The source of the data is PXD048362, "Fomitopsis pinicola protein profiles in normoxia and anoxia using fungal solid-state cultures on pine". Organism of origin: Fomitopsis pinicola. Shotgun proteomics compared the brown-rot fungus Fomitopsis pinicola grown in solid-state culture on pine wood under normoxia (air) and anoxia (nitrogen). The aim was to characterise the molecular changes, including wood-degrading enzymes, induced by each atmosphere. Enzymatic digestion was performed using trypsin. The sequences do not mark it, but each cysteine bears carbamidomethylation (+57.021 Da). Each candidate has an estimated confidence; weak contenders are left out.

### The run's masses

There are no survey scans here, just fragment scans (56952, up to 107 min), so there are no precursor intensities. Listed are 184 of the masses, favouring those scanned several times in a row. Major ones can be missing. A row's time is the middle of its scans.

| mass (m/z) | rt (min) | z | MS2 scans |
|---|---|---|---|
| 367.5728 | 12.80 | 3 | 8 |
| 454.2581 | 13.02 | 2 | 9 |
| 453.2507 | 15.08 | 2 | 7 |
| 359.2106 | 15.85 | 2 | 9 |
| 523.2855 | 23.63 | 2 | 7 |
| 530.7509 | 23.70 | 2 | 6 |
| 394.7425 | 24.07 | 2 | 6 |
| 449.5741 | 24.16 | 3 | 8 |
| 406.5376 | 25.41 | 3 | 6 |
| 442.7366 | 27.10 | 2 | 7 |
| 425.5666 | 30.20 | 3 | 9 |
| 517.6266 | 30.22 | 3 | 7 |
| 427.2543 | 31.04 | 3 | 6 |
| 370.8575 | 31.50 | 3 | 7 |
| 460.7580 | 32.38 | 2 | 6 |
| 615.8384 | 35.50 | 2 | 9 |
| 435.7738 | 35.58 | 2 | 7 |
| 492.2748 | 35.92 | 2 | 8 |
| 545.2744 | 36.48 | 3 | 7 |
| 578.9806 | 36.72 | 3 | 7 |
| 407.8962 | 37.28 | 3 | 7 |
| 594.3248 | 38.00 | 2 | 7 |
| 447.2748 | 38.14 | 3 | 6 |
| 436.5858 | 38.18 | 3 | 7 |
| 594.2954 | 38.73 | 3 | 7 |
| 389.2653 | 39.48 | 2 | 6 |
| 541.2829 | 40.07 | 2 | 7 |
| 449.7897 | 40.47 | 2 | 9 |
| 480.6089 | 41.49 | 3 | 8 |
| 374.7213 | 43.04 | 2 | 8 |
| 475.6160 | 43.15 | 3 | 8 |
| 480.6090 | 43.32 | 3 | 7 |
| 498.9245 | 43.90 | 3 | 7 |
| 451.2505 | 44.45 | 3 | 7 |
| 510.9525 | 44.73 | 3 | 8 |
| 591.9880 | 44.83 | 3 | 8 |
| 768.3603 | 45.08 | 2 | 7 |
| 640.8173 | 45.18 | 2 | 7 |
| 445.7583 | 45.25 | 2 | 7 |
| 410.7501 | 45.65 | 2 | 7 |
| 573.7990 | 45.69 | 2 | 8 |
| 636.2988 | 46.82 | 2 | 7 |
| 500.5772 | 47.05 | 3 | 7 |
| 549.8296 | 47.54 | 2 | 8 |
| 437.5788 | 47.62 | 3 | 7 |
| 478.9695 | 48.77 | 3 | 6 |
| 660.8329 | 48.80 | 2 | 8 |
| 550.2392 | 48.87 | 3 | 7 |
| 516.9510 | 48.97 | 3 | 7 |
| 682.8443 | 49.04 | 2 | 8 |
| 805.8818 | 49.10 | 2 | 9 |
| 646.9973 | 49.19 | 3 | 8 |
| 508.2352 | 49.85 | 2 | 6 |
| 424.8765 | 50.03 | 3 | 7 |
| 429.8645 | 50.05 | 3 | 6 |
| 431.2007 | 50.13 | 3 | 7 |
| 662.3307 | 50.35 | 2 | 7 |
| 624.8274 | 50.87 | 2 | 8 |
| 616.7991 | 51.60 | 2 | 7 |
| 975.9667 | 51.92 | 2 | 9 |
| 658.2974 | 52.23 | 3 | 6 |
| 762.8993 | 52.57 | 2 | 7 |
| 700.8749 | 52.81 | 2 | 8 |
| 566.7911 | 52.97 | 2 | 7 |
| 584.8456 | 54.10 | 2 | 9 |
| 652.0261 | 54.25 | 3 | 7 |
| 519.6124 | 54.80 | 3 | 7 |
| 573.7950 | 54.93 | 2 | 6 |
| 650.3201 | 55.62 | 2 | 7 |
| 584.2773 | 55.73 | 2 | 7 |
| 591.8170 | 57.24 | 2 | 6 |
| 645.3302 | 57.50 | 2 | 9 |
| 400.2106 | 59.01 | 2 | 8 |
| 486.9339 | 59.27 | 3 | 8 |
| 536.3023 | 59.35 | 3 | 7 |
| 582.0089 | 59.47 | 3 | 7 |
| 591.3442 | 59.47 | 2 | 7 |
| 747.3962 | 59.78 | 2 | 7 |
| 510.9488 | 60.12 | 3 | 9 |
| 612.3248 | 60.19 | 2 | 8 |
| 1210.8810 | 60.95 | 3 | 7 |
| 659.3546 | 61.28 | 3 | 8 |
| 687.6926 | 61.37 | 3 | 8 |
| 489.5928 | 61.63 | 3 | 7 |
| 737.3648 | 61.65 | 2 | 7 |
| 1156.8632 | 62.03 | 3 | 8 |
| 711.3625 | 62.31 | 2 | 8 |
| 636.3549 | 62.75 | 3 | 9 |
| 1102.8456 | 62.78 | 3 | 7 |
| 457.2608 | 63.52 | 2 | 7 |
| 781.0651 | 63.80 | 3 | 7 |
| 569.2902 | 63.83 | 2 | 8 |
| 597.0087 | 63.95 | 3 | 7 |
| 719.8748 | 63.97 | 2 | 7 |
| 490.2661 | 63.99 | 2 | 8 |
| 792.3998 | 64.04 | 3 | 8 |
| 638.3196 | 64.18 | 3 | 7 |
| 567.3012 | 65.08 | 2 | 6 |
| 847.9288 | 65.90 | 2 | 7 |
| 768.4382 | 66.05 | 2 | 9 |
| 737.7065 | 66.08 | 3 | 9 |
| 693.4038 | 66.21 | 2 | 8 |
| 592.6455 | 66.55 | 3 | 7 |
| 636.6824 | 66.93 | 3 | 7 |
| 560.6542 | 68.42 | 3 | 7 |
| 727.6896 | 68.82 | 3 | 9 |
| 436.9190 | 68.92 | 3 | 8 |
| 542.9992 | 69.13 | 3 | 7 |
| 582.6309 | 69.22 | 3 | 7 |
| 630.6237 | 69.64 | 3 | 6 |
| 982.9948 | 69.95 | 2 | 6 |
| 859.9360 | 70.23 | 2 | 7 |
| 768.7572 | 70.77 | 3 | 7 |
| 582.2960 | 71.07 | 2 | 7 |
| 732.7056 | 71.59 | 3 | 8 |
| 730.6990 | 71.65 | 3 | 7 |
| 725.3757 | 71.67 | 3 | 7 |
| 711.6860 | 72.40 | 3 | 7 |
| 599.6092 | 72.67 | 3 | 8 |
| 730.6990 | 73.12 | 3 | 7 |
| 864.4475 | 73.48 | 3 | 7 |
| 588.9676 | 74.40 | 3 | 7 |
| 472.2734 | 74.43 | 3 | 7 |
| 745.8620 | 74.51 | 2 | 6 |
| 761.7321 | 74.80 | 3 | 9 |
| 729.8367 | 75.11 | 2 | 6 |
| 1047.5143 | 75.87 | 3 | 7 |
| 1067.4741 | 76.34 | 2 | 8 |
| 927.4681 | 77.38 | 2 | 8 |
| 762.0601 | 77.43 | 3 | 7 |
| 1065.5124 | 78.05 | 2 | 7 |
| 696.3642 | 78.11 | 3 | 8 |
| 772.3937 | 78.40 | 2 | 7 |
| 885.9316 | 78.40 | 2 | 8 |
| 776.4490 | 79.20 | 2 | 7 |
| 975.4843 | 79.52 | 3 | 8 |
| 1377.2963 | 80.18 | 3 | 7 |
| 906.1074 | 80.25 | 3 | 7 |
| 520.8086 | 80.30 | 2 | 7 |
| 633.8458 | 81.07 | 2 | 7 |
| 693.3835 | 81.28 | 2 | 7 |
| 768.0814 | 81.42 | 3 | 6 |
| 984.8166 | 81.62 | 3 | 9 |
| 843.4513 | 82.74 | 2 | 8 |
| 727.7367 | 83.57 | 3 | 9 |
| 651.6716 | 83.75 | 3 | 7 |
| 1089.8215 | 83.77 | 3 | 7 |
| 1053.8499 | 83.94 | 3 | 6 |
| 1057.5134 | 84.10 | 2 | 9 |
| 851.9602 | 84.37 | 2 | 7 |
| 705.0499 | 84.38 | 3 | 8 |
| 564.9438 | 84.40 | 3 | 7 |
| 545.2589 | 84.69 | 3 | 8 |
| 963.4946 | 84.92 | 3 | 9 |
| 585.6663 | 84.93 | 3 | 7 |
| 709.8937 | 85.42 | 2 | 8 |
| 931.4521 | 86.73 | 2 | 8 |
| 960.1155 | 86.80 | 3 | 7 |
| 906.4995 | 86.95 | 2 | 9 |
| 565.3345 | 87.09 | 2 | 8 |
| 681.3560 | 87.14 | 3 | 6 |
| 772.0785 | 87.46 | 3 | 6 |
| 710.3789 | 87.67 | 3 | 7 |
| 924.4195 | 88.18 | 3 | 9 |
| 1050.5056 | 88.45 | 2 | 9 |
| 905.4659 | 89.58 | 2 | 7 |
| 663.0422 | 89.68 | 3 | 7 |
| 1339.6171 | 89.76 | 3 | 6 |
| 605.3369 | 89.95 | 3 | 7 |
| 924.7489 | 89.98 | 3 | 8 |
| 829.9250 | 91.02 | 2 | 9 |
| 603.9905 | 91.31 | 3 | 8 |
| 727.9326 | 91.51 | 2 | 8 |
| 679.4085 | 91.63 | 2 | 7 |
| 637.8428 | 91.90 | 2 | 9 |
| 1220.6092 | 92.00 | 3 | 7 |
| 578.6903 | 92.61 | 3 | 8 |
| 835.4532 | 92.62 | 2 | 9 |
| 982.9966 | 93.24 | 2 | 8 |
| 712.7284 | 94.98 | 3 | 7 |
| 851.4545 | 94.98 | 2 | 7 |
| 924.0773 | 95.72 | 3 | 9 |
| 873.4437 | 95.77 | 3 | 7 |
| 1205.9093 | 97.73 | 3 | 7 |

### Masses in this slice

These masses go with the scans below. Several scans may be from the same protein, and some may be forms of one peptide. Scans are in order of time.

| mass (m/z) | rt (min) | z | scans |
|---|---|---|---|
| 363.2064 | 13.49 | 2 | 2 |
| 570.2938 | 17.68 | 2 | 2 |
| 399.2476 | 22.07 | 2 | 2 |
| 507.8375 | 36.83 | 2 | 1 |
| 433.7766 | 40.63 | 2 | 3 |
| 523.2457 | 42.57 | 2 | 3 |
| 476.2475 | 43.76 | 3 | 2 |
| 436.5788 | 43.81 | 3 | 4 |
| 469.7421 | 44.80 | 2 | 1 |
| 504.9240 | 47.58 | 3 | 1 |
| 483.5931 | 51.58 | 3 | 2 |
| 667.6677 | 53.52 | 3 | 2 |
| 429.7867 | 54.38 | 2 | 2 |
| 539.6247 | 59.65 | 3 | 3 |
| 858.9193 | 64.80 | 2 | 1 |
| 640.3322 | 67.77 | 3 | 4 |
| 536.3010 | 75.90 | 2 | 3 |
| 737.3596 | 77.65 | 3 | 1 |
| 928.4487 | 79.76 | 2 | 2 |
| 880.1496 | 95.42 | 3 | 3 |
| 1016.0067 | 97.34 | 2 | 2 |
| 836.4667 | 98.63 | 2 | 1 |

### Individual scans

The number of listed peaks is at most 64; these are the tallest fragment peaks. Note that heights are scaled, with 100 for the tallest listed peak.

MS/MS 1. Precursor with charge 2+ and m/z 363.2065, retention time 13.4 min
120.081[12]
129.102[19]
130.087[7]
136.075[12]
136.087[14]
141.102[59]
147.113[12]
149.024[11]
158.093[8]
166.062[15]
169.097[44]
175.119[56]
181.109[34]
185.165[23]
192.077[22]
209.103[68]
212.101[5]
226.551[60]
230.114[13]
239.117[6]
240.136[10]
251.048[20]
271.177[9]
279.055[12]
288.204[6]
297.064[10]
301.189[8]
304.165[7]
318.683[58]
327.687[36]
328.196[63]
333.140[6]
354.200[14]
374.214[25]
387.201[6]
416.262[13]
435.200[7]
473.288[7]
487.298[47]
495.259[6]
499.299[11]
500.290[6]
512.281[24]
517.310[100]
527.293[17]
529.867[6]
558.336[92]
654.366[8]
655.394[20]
Marked peaks: nothing assigned
Leading candidate: none found

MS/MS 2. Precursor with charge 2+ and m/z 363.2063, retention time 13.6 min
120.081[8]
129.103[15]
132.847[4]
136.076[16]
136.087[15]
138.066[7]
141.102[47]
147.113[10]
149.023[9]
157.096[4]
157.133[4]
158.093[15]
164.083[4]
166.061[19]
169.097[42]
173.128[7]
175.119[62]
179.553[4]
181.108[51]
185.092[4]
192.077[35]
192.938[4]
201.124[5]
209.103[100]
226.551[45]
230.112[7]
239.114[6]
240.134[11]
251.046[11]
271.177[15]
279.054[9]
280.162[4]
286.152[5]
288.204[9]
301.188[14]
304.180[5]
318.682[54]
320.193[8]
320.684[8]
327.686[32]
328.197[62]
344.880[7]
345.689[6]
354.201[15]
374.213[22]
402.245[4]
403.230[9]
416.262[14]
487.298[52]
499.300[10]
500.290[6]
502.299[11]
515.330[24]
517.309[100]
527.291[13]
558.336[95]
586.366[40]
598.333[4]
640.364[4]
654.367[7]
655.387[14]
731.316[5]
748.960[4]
Marked peaks: nothing assigned
Leading candidate: unknown

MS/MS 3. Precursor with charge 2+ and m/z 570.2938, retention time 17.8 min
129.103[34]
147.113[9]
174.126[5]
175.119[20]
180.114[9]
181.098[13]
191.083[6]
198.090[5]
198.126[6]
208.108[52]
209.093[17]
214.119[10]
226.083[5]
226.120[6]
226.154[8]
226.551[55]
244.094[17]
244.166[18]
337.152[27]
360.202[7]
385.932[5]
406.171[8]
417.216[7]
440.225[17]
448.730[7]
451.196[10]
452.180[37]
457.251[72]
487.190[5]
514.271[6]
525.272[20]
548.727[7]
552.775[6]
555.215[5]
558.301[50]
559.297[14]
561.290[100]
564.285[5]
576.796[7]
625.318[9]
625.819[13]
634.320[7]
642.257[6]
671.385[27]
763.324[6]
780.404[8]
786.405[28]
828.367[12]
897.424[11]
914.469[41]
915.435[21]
Marked peaks: precursor-H2O++ 561.290, y4 457.251, b2-H2O 208.108, y5 558.301, y8 914.469, b4-NH3 452.180, y7 786.405, b3-NH3 337.152, y6 671.385, y1 175.119, b2-NH3 209.093, y4-NH3 440.225, int QD 244.094, b4-H2O 451.196, y3 360.202, y8-H2O++ 448.730, a2 198.126, b2 226.120, b5-H2O 564.285
Leading candidate: QPQDLTPGQR
Match confidence: 0.99
Other contenders: none found
Protein: Argonaute-like protein (FOMPIDRAFT_1023402, S8ECS4, Fomitopsis schrenkii)

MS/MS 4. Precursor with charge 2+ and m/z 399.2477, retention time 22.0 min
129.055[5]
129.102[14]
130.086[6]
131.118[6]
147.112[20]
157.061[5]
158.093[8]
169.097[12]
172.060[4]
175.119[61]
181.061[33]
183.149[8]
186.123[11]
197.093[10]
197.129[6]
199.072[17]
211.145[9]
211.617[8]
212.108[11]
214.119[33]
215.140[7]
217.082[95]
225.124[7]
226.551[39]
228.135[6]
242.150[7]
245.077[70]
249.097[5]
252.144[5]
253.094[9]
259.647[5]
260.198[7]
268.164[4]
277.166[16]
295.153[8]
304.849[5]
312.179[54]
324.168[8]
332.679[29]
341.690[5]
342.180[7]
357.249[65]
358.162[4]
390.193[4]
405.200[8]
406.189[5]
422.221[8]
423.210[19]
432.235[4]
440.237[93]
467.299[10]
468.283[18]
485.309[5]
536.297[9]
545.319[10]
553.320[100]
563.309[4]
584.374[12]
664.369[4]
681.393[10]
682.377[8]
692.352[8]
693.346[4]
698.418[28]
Marked peaks: y3 357.249, b2 214.119, y6 698.418, y1 147.112, y4-NH3 468.283, y1-H2O 129.102, y5 584.374, a2 186.123, y6-NH3 681.393, b2-NH3 197.093, y4-H2O 467.299, y2 260.198, y1-NH3 130.086, y4 485.309
Leading candidate: VNVQPLK
Match confidence: 0.99
Other contenders: none found
Protein: Argonaute-like protein (FOMPIDRAFT_1023402, S8ECS4, Fomitopsis schrenkii)

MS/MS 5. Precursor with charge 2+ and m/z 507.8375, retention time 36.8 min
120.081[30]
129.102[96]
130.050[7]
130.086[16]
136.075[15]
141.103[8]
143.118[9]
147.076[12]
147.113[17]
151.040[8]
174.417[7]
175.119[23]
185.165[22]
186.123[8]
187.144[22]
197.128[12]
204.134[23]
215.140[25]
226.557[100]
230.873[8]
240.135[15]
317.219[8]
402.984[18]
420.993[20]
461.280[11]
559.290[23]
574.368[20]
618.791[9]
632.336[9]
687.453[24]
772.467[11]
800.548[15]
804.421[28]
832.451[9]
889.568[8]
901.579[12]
Marked peaks: b2 215.140, y6 687.453, y1 175.119, a2 187.144, y5 574.368, y8 901.579, b2-H2O 197.128, y4 461.280
Leading candidate: ITLLITGKR
Match confidence: 0.99
Other contenders: none found
Protein: Argonaute-like protein (FOMPIDRAFT_1023402, S8ECS4, Fomitopsis schrenkii)

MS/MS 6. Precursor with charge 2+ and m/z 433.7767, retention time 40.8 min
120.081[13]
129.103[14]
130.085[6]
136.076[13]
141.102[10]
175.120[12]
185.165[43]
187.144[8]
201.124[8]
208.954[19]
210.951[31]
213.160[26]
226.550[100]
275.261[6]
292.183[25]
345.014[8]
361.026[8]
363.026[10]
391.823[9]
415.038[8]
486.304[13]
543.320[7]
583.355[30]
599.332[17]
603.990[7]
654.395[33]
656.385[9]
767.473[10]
Marked peaks: a2 185.165, y6 654.395, y5 583.355, b2 213.160, y5++ 292.183, y4 486.304, y1 175.120, y7 767.473
Leading candidate: VLAPPTLR
Match confidence: 0.99
Other contenders: none found
Protein: Argonaute-like protein (FOMPIDRAFT_1023402, S8ECS4, Fomitopsis schrenkii)

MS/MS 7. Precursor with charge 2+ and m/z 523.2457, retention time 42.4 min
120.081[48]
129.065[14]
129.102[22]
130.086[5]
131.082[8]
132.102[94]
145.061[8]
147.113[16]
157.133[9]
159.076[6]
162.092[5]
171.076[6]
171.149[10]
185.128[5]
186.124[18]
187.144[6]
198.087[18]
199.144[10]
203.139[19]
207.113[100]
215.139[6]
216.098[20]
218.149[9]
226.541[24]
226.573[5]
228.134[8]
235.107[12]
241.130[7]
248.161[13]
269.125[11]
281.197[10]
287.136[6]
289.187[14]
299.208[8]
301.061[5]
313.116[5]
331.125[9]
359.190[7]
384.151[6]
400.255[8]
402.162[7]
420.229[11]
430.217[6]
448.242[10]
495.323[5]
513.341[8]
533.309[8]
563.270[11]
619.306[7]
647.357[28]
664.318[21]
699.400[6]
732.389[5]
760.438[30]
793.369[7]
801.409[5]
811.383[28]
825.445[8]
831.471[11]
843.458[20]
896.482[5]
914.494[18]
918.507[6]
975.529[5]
Marked peaks: a2 207.113, Imm-F 120.081, y7 811.383, y1-H2O 129.102, y6 664.318, y1 147.113, y2 248.161, b2 235.107, y5 563.270, y4 448.242, y7-H2O 793.369, y3-H2O 359.190, y1-NH3 130.086
Leading candidate: SFFTDAETK
Match confidence: 0.99
Other contenders: none found
Protein: Argonaute-like protein (FOMPIDRAFT_1023402, S8ECS4, Fomitopsis schrenkii)
Probably co-isolated: AGSALNLMAAK/2 at m/z 523.79, with b2 129.065, b3 216.098, y2 218.149, b4 287.136, y3 289.187, y4 420.229, y5 533.309, y6 647.357, y7 760.438, y9 918.507, y10 975.529

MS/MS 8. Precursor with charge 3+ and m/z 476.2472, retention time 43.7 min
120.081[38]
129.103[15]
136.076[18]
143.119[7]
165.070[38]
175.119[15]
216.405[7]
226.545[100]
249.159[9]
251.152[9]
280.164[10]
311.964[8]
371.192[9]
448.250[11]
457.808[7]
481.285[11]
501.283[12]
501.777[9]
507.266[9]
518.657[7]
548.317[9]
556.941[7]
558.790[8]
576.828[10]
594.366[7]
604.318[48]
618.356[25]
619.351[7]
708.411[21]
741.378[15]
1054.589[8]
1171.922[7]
Marked peaks: y5 604.318, Imm-F 120.081, y1 175.119, y6 741.378, int PSLLH 548.317, y6++ 371.192, y4 507.266
Leading candidate: M[Oxidation]QPSLLHPFNAR
Match confidence: 0.90
Other contenders: none found
Protein: Argonaute-like protein (FOMPIDRAFT_1023402, S8ECS4, Fomitopsis schrenkii)
Probably co-isolated: GVRPAINVGLSVSR/3 at m/z 475.62, with y4 448.250, b5 481.285, y6 618.356, b7 708.411

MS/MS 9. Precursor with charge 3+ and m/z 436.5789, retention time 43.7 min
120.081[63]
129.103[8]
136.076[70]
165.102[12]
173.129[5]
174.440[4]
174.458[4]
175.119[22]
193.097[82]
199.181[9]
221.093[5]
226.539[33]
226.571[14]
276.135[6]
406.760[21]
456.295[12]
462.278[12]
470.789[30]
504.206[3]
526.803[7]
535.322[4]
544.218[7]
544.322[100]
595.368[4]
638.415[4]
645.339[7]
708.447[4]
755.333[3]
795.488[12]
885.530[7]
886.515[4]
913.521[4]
Marked peaks: y9++ 544.322, a2 193.097, Imm-Y 136.076, Imm-F 120.081, y8++ 470.789, y1 175.119, y7++ 406.760, y4 456.295, y8-NH3++ 462.278, y7-NH3 795.488, int FQ 276.135, b2 221.093, y5-NH3 595.368, y9-H2O++ 535.322, y6-NH3 708.447
Leading candidate: GYFQSIRPAIR
Match confidence: 0.99
Other contenders: none found
Protein: Argonaute-like protein (FOMPIDRAFT_1023402, S8ECS4, Fomitopsis schrenkii)

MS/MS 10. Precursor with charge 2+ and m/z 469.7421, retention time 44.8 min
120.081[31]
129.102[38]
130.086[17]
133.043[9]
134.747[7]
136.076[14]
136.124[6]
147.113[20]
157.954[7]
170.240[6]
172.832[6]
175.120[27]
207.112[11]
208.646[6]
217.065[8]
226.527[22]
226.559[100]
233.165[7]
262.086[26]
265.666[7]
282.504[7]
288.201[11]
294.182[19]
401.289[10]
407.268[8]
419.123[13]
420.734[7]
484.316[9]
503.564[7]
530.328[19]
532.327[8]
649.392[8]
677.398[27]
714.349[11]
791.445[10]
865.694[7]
Marked peaks: Imm-F 120.081, y1 175.120, y5 677.398, b2 262.086, y4 530.328, y2 288.201, y6 791.445, y3 401.289, y4++ 265.666
Leading candidate: M[Oxidation]NFEIIR
Match confidence: 0.99
Other contenders: none found
Protein: Argonaute-like protein (FOMPIDRAFT_1023402, S8ECS4, Fomitopsis schrenkii)

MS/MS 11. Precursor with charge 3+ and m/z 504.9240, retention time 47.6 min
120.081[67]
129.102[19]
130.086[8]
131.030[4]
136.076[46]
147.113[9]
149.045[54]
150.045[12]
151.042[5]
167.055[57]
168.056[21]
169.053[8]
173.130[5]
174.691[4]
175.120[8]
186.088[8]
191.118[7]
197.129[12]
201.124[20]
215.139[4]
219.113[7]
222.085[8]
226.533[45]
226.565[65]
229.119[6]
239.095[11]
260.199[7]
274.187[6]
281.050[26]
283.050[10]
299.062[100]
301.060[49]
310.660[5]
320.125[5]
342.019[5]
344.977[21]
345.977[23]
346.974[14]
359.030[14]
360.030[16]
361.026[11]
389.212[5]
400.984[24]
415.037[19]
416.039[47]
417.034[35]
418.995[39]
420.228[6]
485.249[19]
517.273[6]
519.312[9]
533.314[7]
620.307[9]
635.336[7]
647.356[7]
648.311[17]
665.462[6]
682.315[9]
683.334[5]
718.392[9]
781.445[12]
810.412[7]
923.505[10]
Marked peaks: Imm-F 120.081, Imm-Y 136.076, y1-H2O 129.102, b4 485.249, b5 648.311, y1 147.113, y6 718.392, y1-NH3 130.086, y5 647.356, y2 260.199, y4 533.314, y3 420.228
Leading candidate: AREQYFANICLK
Match confidence: 0.95
Other contenders: none found
Protein: Argonaute-like protein (FOMPIDRAFT_1023402, S8ECS4, Fomitopsis schrenkii)

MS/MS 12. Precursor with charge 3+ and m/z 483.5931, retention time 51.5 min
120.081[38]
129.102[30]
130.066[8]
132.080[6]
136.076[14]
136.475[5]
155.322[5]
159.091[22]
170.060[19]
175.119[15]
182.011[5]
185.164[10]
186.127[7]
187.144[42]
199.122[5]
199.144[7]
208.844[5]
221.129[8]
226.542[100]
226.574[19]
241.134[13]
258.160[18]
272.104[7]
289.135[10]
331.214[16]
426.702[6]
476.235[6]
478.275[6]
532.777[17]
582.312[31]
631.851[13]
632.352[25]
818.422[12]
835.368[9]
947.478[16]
Marked peaks: y9++ 582.312, Imm-W 159.091, a2 258.160, y8++ 532.777, y2 331.214, y1 175.119, Imm-Y 136.076, y10++ 631.851, y6-NH3 835.368, y6++ 426.702, y7++ 476.235
Leading candidate: WVVIVYENDRR
Match confidence: 0.99
Other contenders: none found
Protein: Argonaute-like protein (FOMPIDRAFT_1023402, S8ECS4, Fomitopsis schrenkii)

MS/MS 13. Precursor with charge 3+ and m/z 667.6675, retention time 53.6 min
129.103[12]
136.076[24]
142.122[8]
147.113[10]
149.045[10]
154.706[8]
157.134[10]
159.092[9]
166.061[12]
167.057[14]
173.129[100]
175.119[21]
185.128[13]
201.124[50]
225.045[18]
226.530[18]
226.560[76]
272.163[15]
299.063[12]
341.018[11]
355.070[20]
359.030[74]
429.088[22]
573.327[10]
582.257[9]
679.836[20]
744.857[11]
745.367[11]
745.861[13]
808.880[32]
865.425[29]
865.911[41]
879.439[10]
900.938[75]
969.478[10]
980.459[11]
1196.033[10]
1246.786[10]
Marked peaks: a2 173.129, y15++ 900.938, b2 201.124, y13++ 808.880, y14++ 865.425, y1 175.119, y11++ 679.836, b3 272.163, int IA 185.128, int IA-CO 157.134, y4 573.327
Leading candidate: SIALEEVELEEADNRQR
Match confidence: 0.90
Other contenders: none found
Protein: DnaJ-domain-containing protein (FOMPIDRAFT_1023061, S8FK32, Fomitopsis schrenkii)

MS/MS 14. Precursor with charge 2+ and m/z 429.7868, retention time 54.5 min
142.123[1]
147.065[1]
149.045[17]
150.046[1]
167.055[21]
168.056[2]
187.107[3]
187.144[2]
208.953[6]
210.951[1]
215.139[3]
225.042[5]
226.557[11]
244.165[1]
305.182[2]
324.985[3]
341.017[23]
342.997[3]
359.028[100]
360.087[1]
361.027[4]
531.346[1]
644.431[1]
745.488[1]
Relative to scan 5, the neutral mass is about 156.10 Da lighter. Recurring here: scan 5's b2. Moved by the same mass: scan 5's y4 to 305.182 (y3 here), y6 to 531.346 (y5 here), y8 to 745.488 (y7 here).
Marked peaks: y2-NH3 187.107, b2 215.139, y3 305.182, a2 187.144, y7 745.488, y5 531.346, y6 644.431
Leading candidate: ITLLITGK
Match confidence: 0.90
Other contenders: none found
Protein: Argonaute-like protein (FOMPIDRAFT_1023402, S8ECS4, Fomitopsis schrenkii)

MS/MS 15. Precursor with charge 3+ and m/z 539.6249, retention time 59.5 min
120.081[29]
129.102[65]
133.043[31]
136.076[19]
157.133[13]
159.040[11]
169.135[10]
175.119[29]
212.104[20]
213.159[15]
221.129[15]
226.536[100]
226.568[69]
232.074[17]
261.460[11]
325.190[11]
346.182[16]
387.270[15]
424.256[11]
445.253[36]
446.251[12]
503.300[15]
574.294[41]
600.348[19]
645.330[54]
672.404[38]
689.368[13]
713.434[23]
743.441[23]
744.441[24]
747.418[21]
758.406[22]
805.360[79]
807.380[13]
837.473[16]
Marked peaks: y7 805.360, y6 645.330, y5 574.294, y4 445.253, Imm-C(cam) 133.043, Imm-F 120.081, y1 175.119, b6 713.434, b5 600.348, y3 346.182, int PNIV 424.256
Leading candidate: IKFPNIVCAEVGNR
Match confidence: 0.99
Other contenders: none found
Protein: Argonaute-like protein (FOMPIDRAFT_1023402, S8ECS4, Fomitopsis schrenkii)
Probably co-isolated: LATKDAGTIAGLDVLR/3 at m/z 538.65, with y3 387.270, y6 672.404, y7 743.441, b8 758.406

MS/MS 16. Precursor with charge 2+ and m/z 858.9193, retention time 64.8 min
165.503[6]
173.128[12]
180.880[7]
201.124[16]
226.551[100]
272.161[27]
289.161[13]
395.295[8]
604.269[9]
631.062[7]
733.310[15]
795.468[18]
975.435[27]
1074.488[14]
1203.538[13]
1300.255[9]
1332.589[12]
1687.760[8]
Relative to scan 13, the neutral mass is about 284.16 Da lighter. Shared peaks include scan 13's b2 and b3. Shifted by that mass: scan 13's y4 to 289.161 (y2 here).
Marked peaks: y8 975.435, b3 272.161, b2 201.124, y6 733.310, y9 1074.488, y10 1203.538, y2 289.161, y11 1332.589, a2 173.128, y5 604.269
Leading candidate: SIALEEVELEEADNR
Match confidence: 0.99
Other contenders: none found
Protein: DnaJ-domain-containing protein (FOMPIDRAFT_1023061, S8FK32, Fomitopsis schrenkii)

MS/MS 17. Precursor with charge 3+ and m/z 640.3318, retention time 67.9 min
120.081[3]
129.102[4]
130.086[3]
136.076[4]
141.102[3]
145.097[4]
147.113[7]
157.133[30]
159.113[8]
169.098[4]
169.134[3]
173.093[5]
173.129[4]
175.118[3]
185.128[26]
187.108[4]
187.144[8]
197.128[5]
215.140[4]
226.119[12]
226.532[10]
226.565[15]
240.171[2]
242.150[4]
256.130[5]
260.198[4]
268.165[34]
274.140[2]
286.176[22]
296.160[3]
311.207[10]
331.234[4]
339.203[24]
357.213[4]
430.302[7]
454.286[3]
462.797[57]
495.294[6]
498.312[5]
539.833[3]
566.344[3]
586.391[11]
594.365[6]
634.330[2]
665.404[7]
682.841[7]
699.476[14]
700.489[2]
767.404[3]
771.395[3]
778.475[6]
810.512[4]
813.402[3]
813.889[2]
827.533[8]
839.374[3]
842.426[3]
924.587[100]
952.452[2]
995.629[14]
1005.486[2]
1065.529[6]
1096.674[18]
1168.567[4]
Marked peaks: a2 159.113, y11++ 682.841, b3-H2O 256.130, b2-H2O 169.098, b2 187.108, Imm-Y 136.076, y9 1168.567, y7 842.426, y1 175.118, y6 771.395, b3 274.140, y8 1005.486, y5 634.330
Leading candidate: SVSIPAPVYYAHIVCSR
Match confidence: 0.90
Other contenders: none found
Protein: Argonaute-like protein (FOMPIDRAFT_1023402, S8ECS4, Fomitopsis schrenkii)
Probably co-isolated: ALTAPQLGVVALK/2 at m/z 640.90, with y1 147.113, b2 185.128, y2 260.198, b3 286.176, y3 331.234, b4 357.213, y4 430.302, y6 586.391, y7 699.476, y8 827.533, y9 924.587, y10 995.629, y11 1096.674

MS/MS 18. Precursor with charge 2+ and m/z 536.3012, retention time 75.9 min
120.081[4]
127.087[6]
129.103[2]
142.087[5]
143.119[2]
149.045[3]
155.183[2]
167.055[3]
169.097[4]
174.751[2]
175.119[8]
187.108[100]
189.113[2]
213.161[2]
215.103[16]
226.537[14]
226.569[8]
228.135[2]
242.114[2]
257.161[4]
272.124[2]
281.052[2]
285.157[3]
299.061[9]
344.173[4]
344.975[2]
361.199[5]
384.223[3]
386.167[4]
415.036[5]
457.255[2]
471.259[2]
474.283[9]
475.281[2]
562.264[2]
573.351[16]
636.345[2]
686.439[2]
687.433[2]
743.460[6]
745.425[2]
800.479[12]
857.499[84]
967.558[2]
Marked peaks: a2 187.108, y8 857.499, b2 215.103, y4 573.351, y7 800.479, y3 474.283, y1 175.119, y6 743.460, y2 361.199, b5 386.167, y2-NH3 344.173, int GGGI 285.157, y5 686.439, int IV 213.161, int GGI 228.135, y3-NH3 457.255, b3 272.124
Leading candidate: DVGGGIVLWR
Match confidence: 0.99
Other contenders: none found
Protein: Argonaute-like protein (FOMPIDRAFT_1023402, S8ECS4, Fomitopsis schrenkii)

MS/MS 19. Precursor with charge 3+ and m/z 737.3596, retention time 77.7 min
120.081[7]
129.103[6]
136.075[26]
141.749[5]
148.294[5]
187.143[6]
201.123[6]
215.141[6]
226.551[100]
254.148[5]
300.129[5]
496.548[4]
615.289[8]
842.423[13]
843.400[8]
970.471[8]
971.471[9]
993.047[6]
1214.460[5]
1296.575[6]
Marked peaks: Imm-Y 136.075, y6 842.423, y7 isotope 971.471, y4 615.289, y7 970.471, y9 1296.575, b3 300.129
Leading candidate: NGQSITIAQYYQQVYNYR picked at isotope +1
Match confidence: 0.85
Other contenders: none found
Protein: Argonaute-like protein (FOMPIDRAFT_1023402, S8ECS4, Fomitopsis schrenkii)

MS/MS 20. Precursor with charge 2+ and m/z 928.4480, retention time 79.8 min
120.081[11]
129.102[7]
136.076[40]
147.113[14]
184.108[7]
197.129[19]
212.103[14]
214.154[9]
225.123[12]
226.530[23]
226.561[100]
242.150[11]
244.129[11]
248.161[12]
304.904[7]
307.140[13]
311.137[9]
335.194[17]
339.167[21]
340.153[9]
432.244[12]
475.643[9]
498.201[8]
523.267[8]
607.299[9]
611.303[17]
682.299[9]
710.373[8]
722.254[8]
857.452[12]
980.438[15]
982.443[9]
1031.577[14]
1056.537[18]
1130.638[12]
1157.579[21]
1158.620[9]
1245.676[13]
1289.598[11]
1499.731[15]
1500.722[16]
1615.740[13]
Marked peaks: y10 1157.579, b3-H2O 339.167, y9 1056.537, y3 335.194, y5 611.303, y13 1499.731, y1 147.113, y2 248.161, b2-NH3 225.123, Imm-F 120.081, b2 242.150, b3-NH3 340.153, a2 214.154, y6 710.373, y1-H2O 129.102
Leading candidate: QLDPNMTAQFVEFSTK
Match confidence: 0.99
Other contenders: none found
Protein: Argonaute-like protein (FOMPIDRAFT_1023402, S8ECS4, Fomitopsis schrenkii)
Probably co-isolated: GGGYYLDVGTSQLIIDGK/2 at m/z 928.48, with y4 432.244, b5 498.201, y10 1031.577, y11 1130.638, y12 1245.676

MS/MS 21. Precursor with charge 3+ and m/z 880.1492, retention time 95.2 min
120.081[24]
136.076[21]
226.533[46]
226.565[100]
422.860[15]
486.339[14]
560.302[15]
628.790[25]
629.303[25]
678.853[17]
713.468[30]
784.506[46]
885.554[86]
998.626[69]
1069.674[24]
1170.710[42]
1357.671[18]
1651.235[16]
Marked peaks: y8 885.554, y9 998.626, y7 784.506, y11 1170.710, y6 713.468, b11++ 628.790, Imm-F 120.081, y10 1069.674, y4 486.339
Leading candidate: FLQGQQSHDNTVLTAITALNVVIR
Match confidence: 0.90
Other contenders: none found
Protein: Argonaute-like protein (FOMPIDRAFT_1023402, S8ECS4, Fomitopsis schrenkii)

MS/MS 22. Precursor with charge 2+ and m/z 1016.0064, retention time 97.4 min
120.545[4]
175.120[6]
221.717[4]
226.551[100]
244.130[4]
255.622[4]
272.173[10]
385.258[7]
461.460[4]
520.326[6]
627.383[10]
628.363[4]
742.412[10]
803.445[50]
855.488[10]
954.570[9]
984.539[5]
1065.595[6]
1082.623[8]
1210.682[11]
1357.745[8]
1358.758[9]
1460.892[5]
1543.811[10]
Marked peaks: y10 1210.682, y2 272.173, y13 1543.811, y5 627.383, y6 742.412, y7 855.488, y8 954.570, y11 isotope 1358.758, y11 1357.745, y9 1082.623, y3 385.258, y9-NH3 1065.595, y1 175.120, a3 244.130
Leading candidate: DGVSEGEFQQVIDLELPR
Match confidence: 0.99
Other contenders: none found
Protein: Argonaute-like protein (FOMPIDRAFT_1023402, S8ECS4, Fomitopsis schrenkii)

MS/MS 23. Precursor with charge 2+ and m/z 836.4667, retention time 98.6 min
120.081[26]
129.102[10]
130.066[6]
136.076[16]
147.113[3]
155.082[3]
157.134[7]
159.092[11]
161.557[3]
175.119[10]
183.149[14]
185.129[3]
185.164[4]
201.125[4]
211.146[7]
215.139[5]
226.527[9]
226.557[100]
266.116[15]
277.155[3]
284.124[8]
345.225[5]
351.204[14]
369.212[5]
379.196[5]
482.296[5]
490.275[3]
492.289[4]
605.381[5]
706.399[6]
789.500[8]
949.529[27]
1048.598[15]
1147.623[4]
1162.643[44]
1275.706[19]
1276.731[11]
Marked peaks: y10 1162.643, y8 949.529, Imm-F 120.081, y9 1048.598, b3-H2O 266.116, int PL-CO 183.149, y1 175.119, y7 789.500, b3 284.124, int PL 211.146, int LA-CO 157.134, b4-H2O 379.196, y3 345.225, y5 605.381, int LA 185.129, int GP 155.082
Leading candidate: EGPLLNVCLAFLGLR
Match confidence: 0.99
Other contenders: none found
Protein: Argonaute-like protein (FOMPIDRAFT_1023402, S8ECS4, Fomitopsis schrenkii)

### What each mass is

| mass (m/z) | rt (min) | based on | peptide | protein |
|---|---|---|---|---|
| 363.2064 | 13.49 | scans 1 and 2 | not assigned | - |
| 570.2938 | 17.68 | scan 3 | QPQDLTPGQR | Argonaute-like protein (S8ECS4) |
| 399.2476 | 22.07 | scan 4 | VNVQPLK | Argonaute-like protein (S8ECS4) |
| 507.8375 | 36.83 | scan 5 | ITLLITGKR | Argonaute-like protein (S8ECS4) |
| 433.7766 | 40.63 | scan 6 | VLAPPTLR | Argonaute-like protein (S8ECS4) |
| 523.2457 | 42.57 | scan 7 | SFFTDAETK | Argonaute-like protein (S8ECS4) |
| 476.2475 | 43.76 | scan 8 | M[Oxidation]QPSLLHPFNAR | Argonaute-like protein (S8ECS4) |
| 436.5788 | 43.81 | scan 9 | GYFQSIRPAIR | Argonaute-like protein (S8ECS4) |
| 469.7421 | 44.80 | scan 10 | M[Oxidation]NFEIIR | Argonaute-like protein (S8ECS4) |
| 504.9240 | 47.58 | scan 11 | AREQYFANICLK | Argonaute-like protein (S8ECS4) |
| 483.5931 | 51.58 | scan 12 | WVVIVYENDRR | Argonaute-like protein (S8ECS4) |
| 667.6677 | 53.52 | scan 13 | SIALEEVELEEADNRQR | DnaJ-domain-containing protein (S8FK32) |
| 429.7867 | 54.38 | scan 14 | ITLLITGK | Argonaute-like protein (S8ECS4) |
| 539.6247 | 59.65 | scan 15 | IKFPNIVCAEVGNR | Argonaute-like protein (S8ECS4) |
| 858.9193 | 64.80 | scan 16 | SIALEEVELEEADNR | DnaJ-domain-containing protein (S8FK32) |
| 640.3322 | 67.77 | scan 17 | SVSIPAPVYYAHIVCSR | Argonaute-like protein (S8ECS4) |
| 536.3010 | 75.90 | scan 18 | DVGGGIVLWR | Argonaute-like protein (S8ECS4) |
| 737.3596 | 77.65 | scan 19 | NGQSITIAQYYQQVYNYR picked at isotope +1 | Argonaute-like protein (S8ECS4) |
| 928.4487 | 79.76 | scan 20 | QLDPNMTAQFVEFSTK | Argonaute-like protein (S8ECS4) |
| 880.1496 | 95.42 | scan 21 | FLQGQQSHDNTVLTAITALNVVIR | Argonaute-like protein (S8ECS4) |
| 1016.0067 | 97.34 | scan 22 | DGVSEGEFQQVIDLELPR | Argonaute-like protein (S8ECS4) |
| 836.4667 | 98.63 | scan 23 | EGPLLNVCLAFLGLR | Argonaute-like protein (S8ECS4) |

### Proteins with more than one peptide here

- Scans 3, 4, 5, 6, 7, 8, 9, 10, 11, 12, 14, 15, 17, 18, 19, 20, 21, 22 and 23: 19 peptides of Argonaute-like protein (FOMPIDRAFT_1023402, S8ECS4, Fomitopsis schrenkii). These scans cover residues 103-109, 185-250, 266-290, 308-314, 345-376, 396-411, 455-462, 495-505, 605-616, 728-745, 759-767 and 851-867 of its 916 residues.
- Scans 13 and 16: 2 peptides of DnaJ-domain-containing protein (FOMPIDRAFT_1023061, S8FK32, Fomitopsis schrenkii). These scans cover residues 359-375 of its 398 residues.